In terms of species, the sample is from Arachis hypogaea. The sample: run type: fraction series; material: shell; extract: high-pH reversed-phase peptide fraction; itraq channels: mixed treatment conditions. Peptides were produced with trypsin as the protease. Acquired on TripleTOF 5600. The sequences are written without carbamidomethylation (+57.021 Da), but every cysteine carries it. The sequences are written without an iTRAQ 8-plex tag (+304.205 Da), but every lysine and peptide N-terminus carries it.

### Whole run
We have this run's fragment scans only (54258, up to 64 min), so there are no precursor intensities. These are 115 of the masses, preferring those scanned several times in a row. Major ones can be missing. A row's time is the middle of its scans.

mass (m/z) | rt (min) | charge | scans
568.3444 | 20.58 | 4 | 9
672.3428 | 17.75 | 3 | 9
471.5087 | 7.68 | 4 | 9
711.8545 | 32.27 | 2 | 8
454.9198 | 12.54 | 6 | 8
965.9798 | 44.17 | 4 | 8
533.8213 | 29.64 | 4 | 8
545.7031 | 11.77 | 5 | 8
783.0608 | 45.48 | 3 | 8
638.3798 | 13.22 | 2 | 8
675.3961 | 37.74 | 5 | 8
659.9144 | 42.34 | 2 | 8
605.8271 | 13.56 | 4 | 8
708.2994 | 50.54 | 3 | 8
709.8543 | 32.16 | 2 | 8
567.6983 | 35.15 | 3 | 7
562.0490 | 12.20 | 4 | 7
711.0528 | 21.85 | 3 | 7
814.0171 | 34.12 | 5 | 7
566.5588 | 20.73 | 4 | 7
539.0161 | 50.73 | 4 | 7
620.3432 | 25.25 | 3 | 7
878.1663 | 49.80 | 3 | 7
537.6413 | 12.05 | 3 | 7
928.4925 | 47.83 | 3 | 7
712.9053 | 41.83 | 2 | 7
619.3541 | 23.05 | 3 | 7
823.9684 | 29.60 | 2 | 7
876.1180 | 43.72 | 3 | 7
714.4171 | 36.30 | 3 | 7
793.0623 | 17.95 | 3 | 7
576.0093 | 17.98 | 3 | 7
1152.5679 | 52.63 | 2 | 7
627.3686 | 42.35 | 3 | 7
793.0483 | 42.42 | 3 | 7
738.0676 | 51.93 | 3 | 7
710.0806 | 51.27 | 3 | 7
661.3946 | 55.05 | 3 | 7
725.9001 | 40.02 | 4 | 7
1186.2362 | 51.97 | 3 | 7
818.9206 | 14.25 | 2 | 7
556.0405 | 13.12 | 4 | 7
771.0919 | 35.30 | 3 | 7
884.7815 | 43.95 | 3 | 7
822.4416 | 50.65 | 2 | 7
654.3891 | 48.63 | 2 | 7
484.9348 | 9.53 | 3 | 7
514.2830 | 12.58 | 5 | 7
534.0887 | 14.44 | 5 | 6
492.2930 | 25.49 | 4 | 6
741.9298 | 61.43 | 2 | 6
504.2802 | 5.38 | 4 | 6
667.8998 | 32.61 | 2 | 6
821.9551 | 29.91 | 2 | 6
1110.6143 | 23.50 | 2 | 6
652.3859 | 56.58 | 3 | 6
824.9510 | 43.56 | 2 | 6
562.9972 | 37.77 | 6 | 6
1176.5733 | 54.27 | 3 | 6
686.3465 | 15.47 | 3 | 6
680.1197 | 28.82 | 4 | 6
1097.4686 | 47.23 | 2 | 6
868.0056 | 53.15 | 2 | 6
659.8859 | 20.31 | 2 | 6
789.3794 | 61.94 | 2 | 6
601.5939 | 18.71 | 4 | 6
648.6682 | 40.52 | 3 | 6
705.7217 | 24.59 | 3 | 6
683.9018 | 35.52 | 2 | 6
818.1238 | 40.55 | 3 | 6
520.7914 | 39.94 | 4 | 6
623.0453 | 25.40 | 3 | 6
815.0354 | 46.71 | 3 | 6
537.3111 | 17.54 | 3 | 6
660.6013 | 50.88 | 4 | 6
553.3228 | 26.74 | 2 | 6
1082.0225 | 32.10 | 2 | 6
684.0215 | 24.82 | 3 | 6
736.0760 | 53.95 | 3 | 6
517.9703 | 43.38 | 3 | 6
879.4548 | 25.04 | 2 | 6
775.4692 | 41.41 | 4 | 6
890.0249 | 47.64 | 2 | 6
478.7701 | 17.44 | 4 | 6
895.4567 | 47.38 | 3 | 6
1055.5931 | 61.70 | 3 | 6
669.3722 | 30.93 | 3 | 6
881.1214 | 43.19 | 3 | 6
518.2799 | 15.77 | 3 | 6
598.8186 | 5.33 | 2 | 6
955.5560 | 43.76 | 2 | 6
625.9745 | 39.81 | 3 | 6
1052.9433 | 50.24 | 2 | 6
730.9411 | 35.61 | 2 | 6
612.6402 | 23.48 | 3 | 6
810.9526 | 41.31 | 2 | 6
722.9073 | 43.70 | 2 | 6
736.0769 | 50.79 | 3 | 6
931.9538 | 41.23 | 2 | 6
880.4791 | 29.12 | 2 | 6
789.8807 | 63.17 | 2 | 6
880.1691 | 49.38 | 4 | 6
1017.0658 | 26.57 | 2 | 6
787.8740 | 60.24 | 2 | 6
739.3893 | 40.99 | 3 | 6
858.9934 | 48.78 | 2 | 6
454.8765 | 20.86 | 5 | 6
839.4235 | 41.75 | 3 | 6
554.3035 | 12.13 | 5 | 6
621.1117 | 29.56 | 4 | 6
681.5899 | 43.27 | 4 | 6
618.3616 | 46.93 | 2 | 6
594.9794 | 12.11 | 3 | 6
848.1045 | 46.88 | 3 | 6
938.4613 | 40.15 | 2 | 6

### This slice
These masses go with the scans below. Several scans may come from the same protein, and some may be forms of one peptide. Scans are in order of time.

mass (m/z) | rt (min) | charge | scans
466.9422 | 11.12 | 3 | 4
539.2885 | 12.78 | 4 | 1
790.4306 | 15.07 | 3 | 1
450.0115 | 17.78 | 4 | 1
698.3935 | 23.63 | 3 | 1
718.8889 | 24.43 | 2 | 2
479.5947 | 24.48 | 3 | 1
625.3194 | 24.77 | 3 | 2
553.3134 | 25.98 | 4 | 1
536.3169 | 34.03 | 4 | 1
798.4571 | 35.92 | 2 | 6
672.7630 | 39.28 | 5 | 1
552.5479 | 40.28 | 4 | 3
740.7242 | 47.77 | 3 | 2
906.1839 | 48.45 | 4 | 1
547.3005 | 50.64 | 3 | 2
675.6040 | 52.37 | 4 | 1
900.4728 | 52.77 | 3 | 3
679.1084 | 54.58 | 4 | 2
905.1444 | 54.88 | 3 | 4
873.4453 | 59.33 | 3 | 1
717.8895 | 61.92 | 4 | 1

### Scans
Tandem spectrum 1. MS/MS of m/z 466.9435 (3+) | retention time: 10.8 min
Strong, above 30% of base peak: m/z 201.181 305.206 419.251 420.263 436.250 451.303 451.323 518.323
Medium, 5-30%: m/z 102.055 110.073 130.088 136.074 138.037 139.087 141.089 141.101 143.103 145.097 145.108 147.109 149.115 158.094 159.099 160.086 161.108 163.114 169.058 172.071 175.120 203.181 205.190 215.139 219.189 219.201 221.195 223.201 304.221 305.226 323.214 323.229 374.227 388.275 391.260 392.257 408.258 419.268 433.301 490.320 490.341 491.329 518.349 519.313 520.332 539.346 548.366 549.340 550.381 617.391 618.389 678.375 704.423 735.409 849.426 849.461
Annotation:
b1 436.250
y1 451.323
b2 549.340
a1 408.258
b3 678.375
b5 849.461
imm(E) 102.055
y2 550.381
b4 735.409
y4-NH3 704.423
First choice: MIEGNVK, probability 99%
Protein: Patatin (Ahy_Scaffold1g107416, A0A444WVN5)

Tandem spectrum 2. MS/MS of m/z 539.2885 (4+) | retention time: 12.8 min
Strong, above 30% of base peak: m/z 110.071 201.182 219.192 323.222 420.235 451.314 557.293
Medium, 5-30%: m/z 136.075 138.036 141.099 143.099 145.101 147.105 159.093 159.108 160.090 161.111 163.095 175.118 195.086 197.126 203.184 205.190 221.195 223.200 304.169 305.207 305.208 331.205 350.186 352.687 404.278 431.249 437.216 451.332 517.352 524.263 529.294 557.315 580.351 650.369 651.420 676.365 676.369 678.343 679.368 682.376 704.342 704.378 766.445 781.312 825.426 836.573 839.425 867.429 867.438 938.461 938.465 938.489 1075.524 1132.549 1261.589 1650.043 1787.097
Annotation:
imm(H) 110.071
y1 451.314
b1 420.235
b2 557.293
imm(Y) 136.075
b3 704.378
b7 1132.549
b8 1261.589
b3²⁺ 352.687
b5 938.465
b4 867.429
a3 676.369
a2 529.294
internal HGEI 437.216
b6 1075.524
First choice: DHFYAHGEIESIK, probability 99%
Protein: Zinc finger CCCH domain-containing protein (Ahy_B02g059375, A0A445AGQ0)

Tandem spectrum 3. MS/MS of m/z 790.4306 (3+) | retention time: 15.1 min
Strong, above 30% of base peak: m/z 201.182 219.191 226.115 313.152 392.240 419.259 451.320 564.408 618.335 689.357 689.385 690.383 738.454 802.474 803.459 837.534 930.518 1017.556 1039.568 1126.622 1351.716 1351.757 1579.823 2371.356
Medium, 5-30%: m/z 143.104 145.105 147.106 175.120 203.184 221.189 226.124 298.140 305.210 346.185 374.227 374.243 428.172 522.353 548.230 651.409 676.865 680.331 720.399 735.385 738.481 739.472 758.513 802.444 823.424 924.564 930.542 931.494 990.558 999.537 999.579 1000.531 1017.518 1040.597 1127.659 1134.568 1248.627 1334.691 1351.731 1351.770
Annotation:
b1 392.240
y1 451.320
y4 738.454
b4 13C 690.383
y8 1126.622
b4 689.385
b3 618.335
b6 930.518
y5 837.534
b7 1017.556
internal QSP 313.152
b5 802.474
y2 564.408
y15-H2O²⁺ 931.494
y6 924.564
tag ion 305.210
b7-NH3 1000.531
internal PEA 298.140
y10 1351.731
y10-NH3 1334.691
b7-H2O 999.537
First choice: SPEALQSPQSN[Deamidated]SVSSLK at M+1, probability 75%; alternatively SPEALQSPQ[Deamidated]SN[Deamidated]SVSSLK, probability 10%
Deamidation and a 13C precursor both add about 1 Da.
Protein: Stem-specific protein (Ahy_B09g100169, A0A444XX06)

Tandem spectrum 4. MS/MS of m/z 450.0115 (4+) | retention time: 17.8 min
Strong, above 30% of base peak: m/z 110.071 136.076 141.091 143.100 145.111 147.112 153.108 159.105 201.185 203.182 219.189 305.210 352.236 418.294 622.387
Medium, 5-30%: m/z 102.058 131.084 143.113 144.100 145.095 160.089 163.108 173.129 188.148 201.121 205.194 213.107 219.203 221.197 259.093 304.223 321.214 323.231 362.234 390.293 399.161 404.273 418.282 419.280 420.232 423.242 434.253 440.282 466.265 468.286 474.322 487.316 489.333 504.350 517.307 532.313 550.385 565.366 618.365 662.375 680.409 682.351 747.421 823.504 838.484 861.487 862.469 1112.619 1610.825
Annotation:
tag ion 305.210
b1 418.294
y3 622.387
b3 618.365
y6²⁺ 468.286
b2 489.333
b4 747.421
y2 565.366
First choice: IAEEN[Deamidated]ISLGNK, probability 45%; alternatively IAEENISLGNK at M+1, probability 25%
Deamidation and a 13C precursor both add about 1 Da.
Protein: starch synthase (Ahy_B01g055947, A0A445AXM5), if the peptide is right

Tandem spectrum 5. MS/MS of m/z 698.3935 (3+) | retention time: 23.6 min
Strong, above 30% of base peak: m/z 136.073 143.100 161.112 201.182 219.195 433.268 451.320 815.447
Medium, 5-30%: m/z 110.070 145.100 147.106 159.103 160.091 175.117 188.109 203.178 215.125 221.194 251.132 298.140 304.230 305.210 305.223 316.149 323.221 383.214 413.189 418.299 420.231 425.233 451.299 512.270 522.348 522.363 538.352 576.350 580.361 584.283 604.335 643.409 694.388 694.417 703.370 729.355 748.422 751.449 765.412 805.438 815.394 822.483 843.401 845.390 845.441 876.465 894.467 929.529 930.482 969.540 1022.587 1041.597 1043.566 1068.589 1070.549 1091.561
Annotation:
b1 433.268
y1 451.320
b5 815.447
b8-H2O 1068.589
y4-NH3 748.422
y3 694.417
y5 894.467
b3 643.409
y5-H2O 876.465
y2 580.361
First choice: QPLGDLGTLEANEK, probability 99%
Protein: Superoxide dismutase copper chaperone (Ahy_A01g002728, A0A445ER89)

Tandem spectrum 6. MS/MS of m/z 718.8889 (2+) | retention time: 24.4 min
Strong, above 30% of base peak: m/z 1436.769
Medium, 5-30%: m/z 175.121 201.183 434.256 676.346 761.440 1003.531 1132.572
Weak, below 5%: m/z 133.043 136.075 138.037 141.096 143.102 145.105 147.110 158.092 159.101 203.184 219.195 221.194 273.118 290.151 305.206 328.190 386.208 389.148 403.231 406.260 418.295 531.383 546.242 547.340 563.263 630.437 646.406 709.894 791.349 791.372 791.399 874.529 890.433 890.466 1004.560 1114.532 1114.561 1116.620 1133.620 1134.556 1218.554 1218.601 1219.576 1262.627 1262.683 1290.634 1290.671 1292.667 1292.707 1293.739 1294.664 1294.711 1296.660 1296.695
Annotation:
p 1436.769
y5 676.346
b1 434.256
y1 175.121
y8 1003.531
b4 761.440
b2 547.340
y7 890.433
y6 791.372
b5 874.529
b3 646.406
b8 1262.683
y3-NH3 386.208
internal DLC 389.148
y4 563.263
p-H2O²⁺ 709.894
a1 406.260
y4-NH3 546.242
y2-NH3 273.118
internal IVD 328.190
imm(C(cam)) 133.043
y1-NH3 158.092
y2 290.151
y3 403.231
First choice: EIVDLCLDR, probability 99%
Protein: Tubulin alpha chain (Ahy_A07g033303, A0A445BU13)

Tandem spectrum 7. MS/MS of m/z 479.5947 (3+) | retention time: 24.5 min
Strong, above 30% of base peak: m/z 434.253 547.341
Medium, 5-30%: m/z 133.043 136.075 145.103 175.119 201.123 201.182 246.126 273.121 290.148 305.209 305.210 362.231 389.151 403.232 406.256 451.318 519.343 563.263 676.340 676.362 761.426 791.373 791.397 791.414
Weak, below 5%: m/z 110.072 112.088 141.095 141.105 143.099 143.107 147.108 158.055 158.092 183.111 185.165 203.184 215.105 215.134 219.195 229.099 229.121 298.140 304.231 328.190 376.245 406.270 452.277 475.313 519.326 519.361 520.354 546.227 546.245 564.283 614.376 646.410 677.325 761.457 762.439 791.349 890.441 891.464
Same neutral mass as scan 6, in a different charge state and at about the same time. The peaks in common include that scan's b4, y1, y2, y3, y4, y5, y6 and y7.
Annotation:
b1 434.253
b2 547.341
y4 563.263
y6 791.373
y1 175.119
y5 676.340
y3 403.232
imm(C(cam)) 133.043
b4 761.426
internal DL-CO 201.123
a2 519.343
internal DLC 389.151
y2 290.148
y2-NH3 273.121
a1 406.256
internal VD 215.105
y7 890.441
y1-NH3 158.092
b3 646.410
internal DL 229.121
imm(R-NH3) 112.088
y4-NH3 546.227
internal IVD 328.190
First choice: EIVDLCLDR, probability 99%
Protein: Tubulin alpha chain (Ahy_A07g033303, A0A445BU13)

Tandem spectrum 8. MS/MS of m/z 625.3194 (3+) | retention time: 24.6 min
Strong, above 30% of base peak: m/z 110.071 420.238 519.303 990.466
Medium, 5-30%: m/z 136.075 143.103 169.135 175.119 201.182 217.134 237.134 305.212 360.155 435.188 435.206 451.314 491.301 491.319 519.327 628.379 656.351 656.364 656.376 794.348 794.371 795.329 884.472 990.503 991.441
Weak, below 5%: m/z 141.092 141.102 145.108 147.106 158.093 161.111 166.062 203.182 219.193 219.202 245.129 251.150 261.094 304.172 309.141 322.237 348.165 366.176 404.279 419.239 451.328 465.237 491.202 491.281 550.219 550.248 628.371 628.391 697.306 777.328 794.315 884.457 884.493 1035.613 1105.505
Annotation:
b1 420.238
imm(H) 110.071
b2 519.303
y8 990.466
b5 884.472
y6 794.348
internal PFD 360.155
y1 175.119
b3 656.364
y3 435.206
a2 491.319
internal PF-CO 217.134
internal VH 237.134
tag ion 305.212
internal HLD 366.176
a3 628.371
y4 550.219
y6-NH3 777.328
internal HL 251.150
y9 1105.505
y5 697.306
y1-NH3 158.093
internal PF 245.129
First choice: DVHLDPVPFDMER, probability 99%
Protein: Long-chain-fatty-acid--CoA ligase (Ahy_A05g024709, A0A445D6G5)

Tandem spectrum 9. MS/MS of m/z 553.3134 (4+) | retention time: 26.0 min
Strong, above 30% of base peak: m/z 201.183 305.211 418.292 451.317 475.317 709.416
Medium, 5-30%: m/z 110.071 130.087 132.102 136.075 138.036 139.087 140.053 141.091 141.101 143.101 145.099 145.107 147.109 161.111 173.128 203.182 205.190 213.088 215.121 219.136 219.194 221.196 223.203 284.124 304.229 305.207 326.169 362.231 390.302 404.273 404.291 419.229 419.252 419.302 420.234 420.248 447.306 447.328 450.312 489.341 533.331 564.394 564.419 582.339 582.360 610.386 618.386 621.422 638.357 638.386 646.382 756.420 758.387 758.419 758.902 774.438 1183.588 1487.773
Annotation:
y1 451.317
b1 418.292
tag ion 305.211
y2 582.360
b11²⁺ 758.387
a1 390.302
b2 489.341
b3 618.386
internal PGE 284.124
First choice: IAEELDRTPGEIMK, probability 90%
Protein: Splicing factor 3B subunit (Ahy_A09g041801, A0A445BDU9)

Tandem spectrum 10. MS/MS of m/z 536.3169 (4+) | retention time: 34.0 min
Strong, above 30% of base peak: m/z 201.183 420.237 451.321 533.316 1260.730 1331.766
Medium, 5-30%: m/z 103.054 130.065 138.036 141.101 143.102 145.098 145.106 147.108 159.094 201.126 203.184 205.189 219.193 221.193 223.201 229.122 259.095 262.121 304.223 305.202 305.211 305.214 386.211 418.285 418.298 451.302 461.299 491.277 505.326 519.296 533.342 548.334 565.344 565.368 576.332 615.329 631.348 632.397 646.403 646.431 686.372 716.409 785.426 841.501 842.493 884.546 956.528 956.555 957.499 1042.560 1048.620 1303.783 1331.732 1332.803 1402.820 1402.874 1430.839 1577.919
Annotation:
b1 420.237
b8 1260.730
b9 1331.766
y1 451.321
b2 533.316
b10 1430.839
y2 565.368
b3 646.403
b11 1577.919
tag ion 305.214
y2-NH3 548.334
a2 505.326
internal FN 262.121
First choice: DLLFVRPDAVFNK, probability 99%
Protein: glucose-6-phosphate 1-epimerase (Ahy_Scaffold1g106747, A0A444WRX1)

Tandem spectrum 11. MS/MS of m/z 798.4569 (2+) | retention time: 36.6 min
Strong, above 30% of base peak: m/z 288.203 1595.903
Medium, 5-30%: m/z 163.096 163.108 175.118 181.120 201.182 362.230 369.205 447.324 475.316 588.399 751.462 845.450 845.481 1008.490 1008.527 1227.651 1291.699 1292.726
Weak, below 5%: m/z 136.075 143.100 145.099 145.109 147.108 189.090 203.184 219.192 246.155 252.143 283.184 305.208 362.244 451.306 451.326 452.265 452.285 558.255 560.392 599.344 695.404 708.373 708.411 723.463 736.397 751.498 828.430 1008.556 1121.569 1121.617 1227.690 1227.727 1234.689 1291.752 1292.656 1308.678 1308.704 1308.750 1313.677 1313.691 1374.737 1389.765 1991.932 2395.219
Annotation:
p 1595.903
y2 288.203
y7 845.450
b2 475.316
b3 588.399
b4 751.462
b1 362.230
a2 447.324
y8 1008.527
y1 175.118
b9 1308.704
internal PPFTD 558.255
y9 1121.617
imm(Y) 136.075
y7-NH3 828.430
a4 723.463
y10 1234.689
First choice: GLIYPPFTDIR, probability 80%
Protein: a variant or close relative of Malic enzyme (Ahy_A05g023259, A0A445D2W2), if the peptide is right

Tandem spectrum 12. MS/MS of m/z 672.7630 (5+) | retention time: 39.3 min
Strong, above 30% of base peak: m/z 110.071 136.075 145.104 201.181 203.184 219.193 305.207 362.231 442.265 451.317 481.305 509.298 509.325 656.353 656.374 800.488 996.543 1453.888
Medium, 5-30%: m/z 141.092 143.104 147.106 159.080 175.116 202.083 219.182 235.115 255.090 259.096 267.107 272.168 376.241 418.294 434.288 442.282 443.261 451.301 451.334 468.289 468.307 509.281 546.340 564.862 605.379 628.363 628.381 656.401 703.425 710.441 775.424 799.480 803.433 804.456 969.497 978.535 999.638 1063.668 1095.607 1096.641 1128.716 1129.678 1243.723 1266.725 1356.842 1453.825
Annotation:
b2 509.298
imm(H) 110.071
b3 656.374
b1 362.231
a2 481.305
y10 1453.888
y1 175.116
y2 272.168
y5-NH3²⁺ 442.282
y8 1243.723
y4 468.289
a3 628.381
y7 1128.716
y6 999.638
b4 803.433
y7²⁺ 564.862
First choice: GFFFTTSGGLSSFEHPLN[Deamidated]EVKPVPR, probability 60%
Protein: Stem-specific protein (Ahy_B09g100169, A0A444XX06), if the peptide is right

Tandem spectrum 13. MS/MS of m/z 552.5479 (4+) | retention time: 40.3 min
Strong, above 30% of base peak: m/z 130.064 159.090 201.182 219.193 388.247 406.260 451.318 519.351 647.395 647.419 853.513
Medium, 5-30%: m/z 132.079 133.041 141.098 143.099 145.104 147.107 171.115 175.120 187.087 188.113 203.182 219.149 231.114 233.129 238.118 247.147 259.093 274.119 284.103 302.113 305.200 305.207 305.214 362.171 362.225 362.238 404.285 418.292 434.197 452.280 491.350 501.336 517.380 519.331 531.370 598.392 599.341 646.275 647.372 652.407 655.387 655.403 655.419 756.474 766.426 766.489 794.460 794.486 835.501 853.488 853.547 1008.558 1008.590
Annotation:
b1 406.260
y1 451.318
imm(W) 159.090
b3 647.395
y5 853.513
b2 519.351
y2 598.392
b4 794.460
tag ion 305.214
imm(C(cam)) 133.041
internal FVD 362.171
y5-H2O 835.501
y3 655.403
b2-H2O 501.336
a2 491.350
b6 1008.558
First choice: TIQFVDWCPTGFK, probability 99%
Protein: Tubulin alpha chain (Ahy_A07g033303, A0A445BU13)

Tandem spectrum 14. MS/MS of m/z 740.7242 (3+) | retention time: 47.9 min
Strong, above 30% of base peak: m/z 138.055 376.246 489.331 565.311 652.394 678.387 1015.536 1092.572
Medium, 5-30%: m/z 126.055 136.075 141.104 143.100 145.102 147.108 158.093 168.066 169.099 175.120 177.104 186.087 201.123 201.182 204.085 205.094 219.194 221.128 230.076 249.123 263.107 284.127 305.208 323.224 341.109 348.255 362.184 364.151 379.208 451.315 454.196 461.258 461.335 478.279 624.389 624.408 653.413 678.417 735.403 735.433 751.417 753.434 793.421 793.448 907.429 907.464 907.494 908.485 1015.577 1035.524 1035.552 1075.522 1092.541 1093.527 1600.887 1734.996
Annotation:
b1 376.246
b2 489.331
b6 1015.536
b3 652.394
y6 678.387
y5 565.311
y3 379.208
y8 907.464
imm(Y) 136.075
y1 175.120
y10 1092.541
y4 478.279
b4-H2O 735.433
a2 461.335
b4 753.434
internal TF-CO 221.128
y1-NH3 158.093
a3 624.408
y3-NH3 362.184
internal LS 201.123
internal TFD 364.151
y7 793.421
y9 1035.524
internal GQ 186.087
y10-NH3 1075.522
a1 348.255
internal ND 230.076
internal TF 249.123
y4-NH3 461.258
First choice: ALYTFDIGQNDLSVGFR, probability 99%
Protein: GDSL esterase/lipase (Ahy_A10g050466, A0A445B9I7)

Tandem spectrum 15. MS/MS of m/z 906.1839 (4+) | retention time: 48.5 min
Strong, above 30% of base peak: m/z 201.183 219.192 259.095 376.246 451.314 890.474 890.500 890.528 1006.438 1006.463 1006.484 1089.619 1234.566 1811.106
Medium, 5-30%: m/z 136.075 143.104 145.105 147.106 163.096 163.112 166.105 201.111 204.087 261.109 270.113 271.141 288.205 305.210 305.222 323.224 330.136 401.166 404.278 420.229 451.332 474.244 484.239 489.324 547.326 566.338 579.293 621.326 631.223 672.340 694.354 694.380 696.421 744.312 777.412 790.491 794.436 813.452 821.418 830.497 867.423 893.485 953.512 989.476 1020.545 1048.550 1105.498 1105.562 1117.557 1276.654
Annotation:
y7 890.500
b7 1006.463
b1 376.246
b9 1234.566
y5 694.354
tag ion 305.210
b2 489.324
First choice: AIGDDDDVEASSATLM[Oxidation]ETEEGFQPVFFQPR, probability 60%
Protein: Splicing factor 3B subunit (Ahy_A09g041801, A0A445BDU9), if the peptide is right

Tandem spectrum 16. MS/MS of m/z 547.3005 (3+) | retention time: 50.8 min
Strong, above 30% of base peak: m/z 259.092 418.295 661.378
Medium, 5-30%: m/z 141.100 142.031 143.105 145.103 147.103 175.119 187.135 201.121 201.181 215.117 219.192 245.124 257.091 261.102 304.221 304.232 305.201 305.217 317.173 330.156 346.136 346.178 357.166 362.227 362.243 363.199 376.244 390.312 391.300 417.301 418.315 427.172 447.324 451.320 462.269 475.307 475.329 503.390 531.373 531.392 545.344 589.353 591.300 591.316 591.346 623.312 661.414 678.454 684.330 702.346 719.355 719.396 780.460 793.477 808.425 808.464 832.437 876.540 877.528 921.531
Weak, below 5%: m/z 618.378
Annotation:
b4 661.378
b1 362.227
y6 719.355
y5 591.316
y1 175.119
y3 363.199
y4 462.269
b5 808.464
y6-NH3 702.346
a2 447.324
y7 832.437
b6 921.531
y2-NH3 245.124
y3-NH3 346.178
First choice: GIADFLQEVTSR, probability 99%
Protein: a variant or close relative of ABC transporter G family member (Ahy_B08g094432, A0A444Y907)

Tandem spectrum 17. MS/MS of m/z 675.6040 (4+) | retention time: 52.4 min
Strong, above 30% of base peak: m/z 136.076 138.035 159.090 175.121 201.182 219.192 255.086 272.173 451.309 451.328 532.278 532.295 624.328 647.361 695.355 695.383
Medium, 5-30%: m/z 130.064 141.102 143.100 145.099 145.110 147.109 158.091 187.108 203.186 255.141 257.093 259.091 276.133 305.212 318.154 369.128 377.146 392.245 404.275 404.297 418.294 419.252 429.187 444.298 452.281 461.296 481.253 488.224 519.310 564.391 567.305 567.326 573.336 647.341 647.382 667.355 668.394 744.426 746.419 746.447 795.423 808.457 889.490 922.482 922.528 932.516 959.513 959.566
Annotation:
b4 695.355
y4 532.295
b3 624.328
y1 175.121
imm(Y) 136.076
y2 272.173
tag ion 305.212
y2-NH3 255.141
b6 922.482
b5 808.457
b2 567.305
y1-NH3 158.091
y6 744.426
y8 959.513
b1 452.281
First choice: FDGALNVDVTEFQTNLVPYPR, probability 75%; alternatively FDGAINVDVTEFQTNLVPYPR, probability 20%
I/L variants: identical fragment masses.
Protein: Tubulin alpha chain (Ahy_A07g033303, A0A445BU13)

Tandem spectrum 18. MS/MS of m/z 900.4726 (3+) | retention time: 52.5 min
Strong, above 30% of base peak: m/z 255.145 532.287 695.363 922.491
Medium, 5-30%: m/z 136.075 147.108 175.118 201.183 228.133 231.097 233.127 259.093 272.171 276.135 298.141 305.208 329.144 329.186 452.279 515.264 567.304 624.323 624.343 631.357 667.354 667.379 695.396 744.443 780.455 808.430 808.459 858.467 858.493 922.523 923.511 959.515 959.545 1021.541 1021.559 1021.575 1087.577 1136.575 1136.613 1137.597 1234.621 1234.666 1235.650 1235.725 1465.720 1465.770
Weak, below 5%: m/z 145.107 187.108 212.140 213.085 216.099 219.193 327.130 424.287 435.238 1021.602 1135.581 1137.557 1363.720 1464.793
Annotation:
y4 532.287
b4 695.363
b6 922.491
y2-NH3 255.145
b2 567.304
b5 808.459
y2 272.171
y5 631.357
b1 452.279
b9 1235.650
y8 959.545
b3 624.323
b8 1136.575
y9 1087.577
y1 175.118
y6 744.443
y10 1234.666
internal LN 228.133
b11 1465.770
b7 1021.559
internal NVD 329.144
y4-NH3 515.264
internal FQ 276.135
a5 780.455
internal TE 231.097
y7 858.493
imm(Y) 136.075
y3 435.238
internal TE-H2O 213.085
internal TN 216.099
y11 1363.720
a1 424.287
First choice: FDGALNVDVTEFQTNLVPYPR, probability 75%; alternatively FDGAINVDVTEFQTNLVPYPR, probability 20%
I/L variants: identical fragment masses.
Protein: Tubulin alpha chain (Ahy_A07g033303, A0A445BU13)

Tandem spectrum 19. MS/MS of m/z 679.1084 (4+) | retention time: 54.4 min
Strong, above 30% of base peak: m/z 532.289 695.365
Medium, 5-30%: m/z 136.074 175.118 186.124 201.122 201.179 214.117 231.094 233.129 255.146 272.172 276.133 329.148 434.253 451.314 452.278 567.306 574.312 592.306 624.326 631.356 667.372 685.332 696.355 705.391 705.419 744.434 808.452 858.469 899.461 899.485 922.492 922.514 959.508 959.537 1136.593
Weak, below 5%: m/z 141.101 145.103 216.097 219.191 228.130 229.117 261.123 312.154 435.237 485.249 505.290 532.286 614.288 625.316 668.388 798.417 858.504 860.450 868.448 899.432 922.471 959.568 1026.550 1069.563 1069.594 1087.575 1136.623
Annotation:
y4 532.289
b4 695.365
b3 624.326
y5 631.356
b5 808.452
b2 567.306
y2-NH3 255.146
y2 272.172
b6 922.492
a4 667.372
imm(Y) 136.074
b1 452.278
y1 175.118
b8 1136.593
y8 959.537
internal DI-CO 201.122
internal PY-CO 233.129
internal NV 214.117
y6 744.434
internal NV-CO 186.124
internal FQ 276.133
y7 858.469
internal TN 216.097
y3 435.237
internal DI 229.117
y9-H2O 1069.594
y9 1087.575
internal PY 261.123
First choice: FDGAINVDITEFQTNLVPYPR, probability 99%
Protein: a variant or close relative of Tubulin alpha chain (Ahy_A07g033303, A0A445BU13)
Looks chimeric with: EASIYTGITLAEYFR [z=3] - y3 485.249, b2 505.290, y4 614.288, y5 685.332, y6 798.417, y7 899.461, y9 1069.563

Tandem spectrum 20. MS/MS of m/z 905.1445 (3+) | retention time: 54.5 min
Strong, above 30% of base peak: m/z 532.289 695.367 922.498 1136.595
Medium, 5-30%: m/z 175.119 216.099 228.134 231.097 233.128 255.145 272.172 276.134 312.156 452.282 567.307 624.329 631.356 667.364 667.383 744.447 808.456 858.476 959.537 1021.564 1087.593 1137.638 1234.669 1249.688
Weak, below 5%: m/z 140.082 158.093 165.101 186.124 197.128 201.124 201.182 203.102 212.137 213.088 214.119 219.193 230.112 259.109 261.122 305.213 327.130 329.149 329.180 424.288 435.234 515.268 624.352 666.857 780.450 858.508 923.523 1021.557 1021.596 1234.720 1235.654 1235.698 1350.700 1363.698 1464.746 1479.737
Same neutral mass as scan 19, at another charge and at about the same time. Shared peaks include scan 19's y2, y3, y4, y5, y6, y7, y8 and y9.
Annotation:
y4 532.289
b4 695.367
b8 1136.595
b6 922.498
b5 808.456
b2 567.307
y2-NH3 255.145
y5 631.356
y8 959.537
y2 272.172
b3 624.329
b1 452.282
b7 1021.564
b9 1249.688
y9 1087.593
y1 175.119
y7 858.476
y6 744.447
y10 1234.669
internal TE 231.097
internal TN 216.099
internal PY-CO 233.128
internal IN 228.134
internal FQ 276.134
y4-NH3 515.268
y12 1464.746
internal TNL 329.180
internal TE-H2O 213.088
internal NV-CO 186.124
internal PY 261.122
y11 1363.698
y3 435.234
internal VP 197.128
internal NV 214.119
tag ion 305.213
a1 424.288
b10 1350.700
b11 1479.737
y1-NH3 158.093
internal QT 230.112
internal TE-CO 203.102
First choice: FDGAINVDITEFQTNLVPYPR, probability 99%
Protein: a variant or close relative of Tubulin alpha chain (Ahy_A07g033303, A0A445BU13)

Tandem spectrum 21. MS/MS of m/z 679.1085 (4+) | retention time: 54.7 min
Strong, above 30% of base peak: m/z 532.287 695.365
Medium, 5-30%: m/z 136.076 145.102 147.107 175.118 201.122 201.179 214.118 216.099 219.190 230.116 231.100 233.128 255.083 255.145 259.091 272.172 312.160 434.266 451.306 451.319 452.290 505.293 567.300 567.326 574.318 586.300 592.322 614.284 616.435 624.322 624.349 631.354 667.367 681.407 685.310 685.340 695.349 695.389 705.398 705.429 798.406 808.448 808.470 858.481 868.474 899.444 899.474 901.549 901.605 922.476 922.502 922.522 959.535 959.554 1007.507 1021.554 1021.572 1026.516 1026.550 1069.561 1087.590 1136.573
Same precursor as scan 19 and at about the same time. Recurring here: that scan's b8, y1, y2, y4, y5, y7, y8 and y9.
Annotation:
y4 532.287
b4 695.365
y2-NH3 255.145
b3 624.322
y2 272.172
y5 631.354
imm(Y) 136.076
b2 567.300
y1 175.118
b5 808.448
a4 667.367
y8 959.535
internal NV 214.118
b6 922.502
y7 858.481
b8 1136.573
y9-H2O 1069.561
internal TN 216.099
y9 1087.590
b7 1021.554
First choice: FDGAINVDITEFQTNLVPYPR, probability 99%
Protein: a variant or close relative of Tubulin alpha chain (Ahy_A07g033303, A0A445BU13)

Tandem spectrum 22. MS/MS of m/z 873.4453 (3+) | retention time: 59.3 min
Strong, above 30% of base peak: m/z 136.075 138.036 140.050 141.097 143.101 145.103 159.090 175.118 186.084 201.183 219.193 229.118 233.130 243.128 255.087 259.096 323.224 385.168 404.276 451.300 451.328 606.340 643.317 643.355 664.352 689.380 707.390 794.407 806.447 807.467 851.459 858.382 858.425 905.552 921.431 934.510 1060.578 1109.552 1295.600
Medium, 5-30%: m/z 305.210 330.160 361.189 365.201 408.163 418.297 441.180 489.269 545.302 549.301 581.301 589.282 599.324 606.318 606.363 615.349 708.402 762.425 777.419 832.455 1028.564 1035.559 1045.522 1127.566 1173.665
Annotation:
imm(Y) 136.075
imm(W) 159.090
b4 858.382
y10 1060.578
y1 175.118
b8-H2O 1295.600
y11 1173.665
y5 545.302
y8 832.455
b2 581.301
First choice: EM[Oxidation]YNPATWMLEVSSIAAEVR at M+1, probability 45%; alternatively LSSDEESSTIVAPRREEHDR at M+1, probability 20%
More than one peptide fits the precursor and some of the fragments.
Protein: ABC transporter G family member (Ahy_B08g094432, A0A444Y907), if the peptide is right

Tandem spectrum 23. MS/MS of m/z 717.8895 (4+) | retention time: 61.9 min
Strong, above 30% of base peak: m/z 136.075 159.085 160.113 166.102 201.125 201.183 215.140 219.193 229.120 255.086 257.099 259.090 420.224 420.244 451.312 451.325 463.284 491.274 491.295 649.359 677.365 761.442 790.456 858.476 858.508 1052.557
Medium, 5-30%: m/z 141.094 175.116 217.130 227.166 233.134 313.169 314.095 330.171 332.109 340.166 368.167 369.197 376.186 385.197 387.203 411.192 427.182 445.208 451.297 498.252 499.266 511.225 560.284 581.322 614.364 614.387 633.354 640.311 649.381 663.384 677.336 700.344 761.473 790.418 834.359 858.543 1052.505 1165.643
Annotation:
b3 677.365
b1 420.244
b2 491.274
y1 451.312
y4 858.508
y3 761.442
b6 1052.557
a3 649.359
imm(Y) 136.075
a2 463.284
b4 790.456
y2 614.387
internal DDT 332.109
internal DTL 330.171
b7 1165.643
First choice: DAWIFDIDDTLLSTVPFYK at M+1, probability 99%
Protein: Acid phosphatase (Ahy_A09g043034, A0A445BHE3)

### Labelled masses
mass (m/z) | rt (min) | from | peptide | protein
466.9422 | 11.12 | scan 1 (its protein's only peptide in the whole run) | MIEGNVK | Patatin (A0A444WVN5) (rests on one peptide)
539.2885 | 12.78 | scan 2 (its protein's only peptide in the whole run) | DHFYAHGEIESIK | Zinc finger CCCH domain-containing protein (A0A445AGQ0) (rests on one peptide)
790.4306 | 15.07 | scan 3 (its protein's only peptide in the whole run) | SPEALQSPQSN[Deamidated]SVSSLK at M+1 (uncertain) | Stem-specific protein (A0A444XX06) (rests on one peptide)
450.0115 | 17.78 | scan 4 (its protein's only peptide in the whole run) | IAEEN[Deamidated]ISLGNK (only a guess) | starch synthase (A0A445AXM5), if the peptide is right (rests on one peptide)
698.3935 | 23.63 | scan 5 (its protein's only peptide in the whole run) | QPLGDLGTLEANEK | Superoxide dismutase copper chaperone (A0A445ER89) (rests on one peptide)
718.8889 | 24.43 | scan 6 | EIVDLCLDR | Tubulin alpha chain (A0A445BU13)
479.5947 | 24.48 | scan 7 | EIVDLCLDR | Tubulin alpha chain (A0A445BU13)
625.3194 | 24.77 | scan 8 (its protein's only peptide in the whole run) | DVHLDPVPFDMER | Long-chain-fatty-acid--CoA ligase (A0A445D6G5) (rests on one peptide)
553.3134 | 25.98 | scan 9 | IAEELDRTPGEIMK | Splicing factor 3B subunit (A0A445BDU9)
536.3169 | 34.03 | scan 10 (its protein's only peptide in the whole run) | DLLFVRPDAVFNK | glucose-6-phosphate 1-epimerase (A0A444WRX1) (rests on one peptide)
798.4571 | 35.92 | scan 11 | GLIYPPFTDIR (uncertain) | a variant or close relative of Malic enzyme (A0A445D2W2), if the peptide is right
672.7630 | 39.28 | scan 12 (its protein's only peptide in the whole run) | GFFFTTSGGLSSFEHPLN[Deamidated]EVKPVPR (uncertain) | Stem-specific protein (A0A444XX06), if the peptide is right (rests on one peptide)
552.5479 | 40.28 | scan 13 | TIQFVDWCPTGFK | Tubulin alpha chain (A0A445BU13)
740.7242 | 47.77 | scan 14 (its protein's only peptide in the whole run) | ALYTFDIGQNDLSVGFR | GDSL esterase/lipase (A0A445B9I7) (rests on one peptide)
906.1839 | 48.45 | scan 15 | AIGDDDDVEASSATLM[Oxidation]ETEEGFQPVFFQPR (uncertain) | Splicing factor 3B subunit (A0A445BDU9), if the peptide is right
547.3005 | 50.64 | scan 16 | GIADFLQEVTSR | a variant or close relative of ABC transporter G family member (A0A444Y907)
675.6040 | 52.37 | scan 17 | FDGALNVDVTEFQTNLVPYPR (I or L uncertain) | Tubulin alpha chain (A0A445BU13)
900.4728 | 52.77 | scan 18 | FDGALNVDVTEFQTNLVPYPR (I or L uncertain) | Tubulin alpha chain (A0A445BU13)
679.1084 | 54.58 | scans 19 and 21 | FDGAINVDITEFQTNLVPYPR | a variant or close relative of Tubulin alpha chain (A0A445BU13)
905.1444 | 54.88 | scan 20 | FDGAINVDITEFQTNLVPYPR | a variant or close relative of Tubulin alpha chain (A0A445BU13)
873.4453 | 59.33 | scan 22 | EM[Oxidation]YNPATWMLEVSSIAAEVR at M+1 (only a guess) | ABC transporter G family member (A0A444Y907), if the peptide is right
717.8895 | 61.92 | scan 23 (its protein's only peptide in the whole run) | DAWIFDIDDTLLSTVPFYK at M+1 | Acid phosphatase (A0A445BHE3) (rests on one peptide)

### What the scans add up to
- Scans 6, 7, 13, 17, 18, 19, 20 and 21: 4 peptides of Tubulin alpha chain (Ahy_A07g033303, A0A445BU13) or of its close relatives.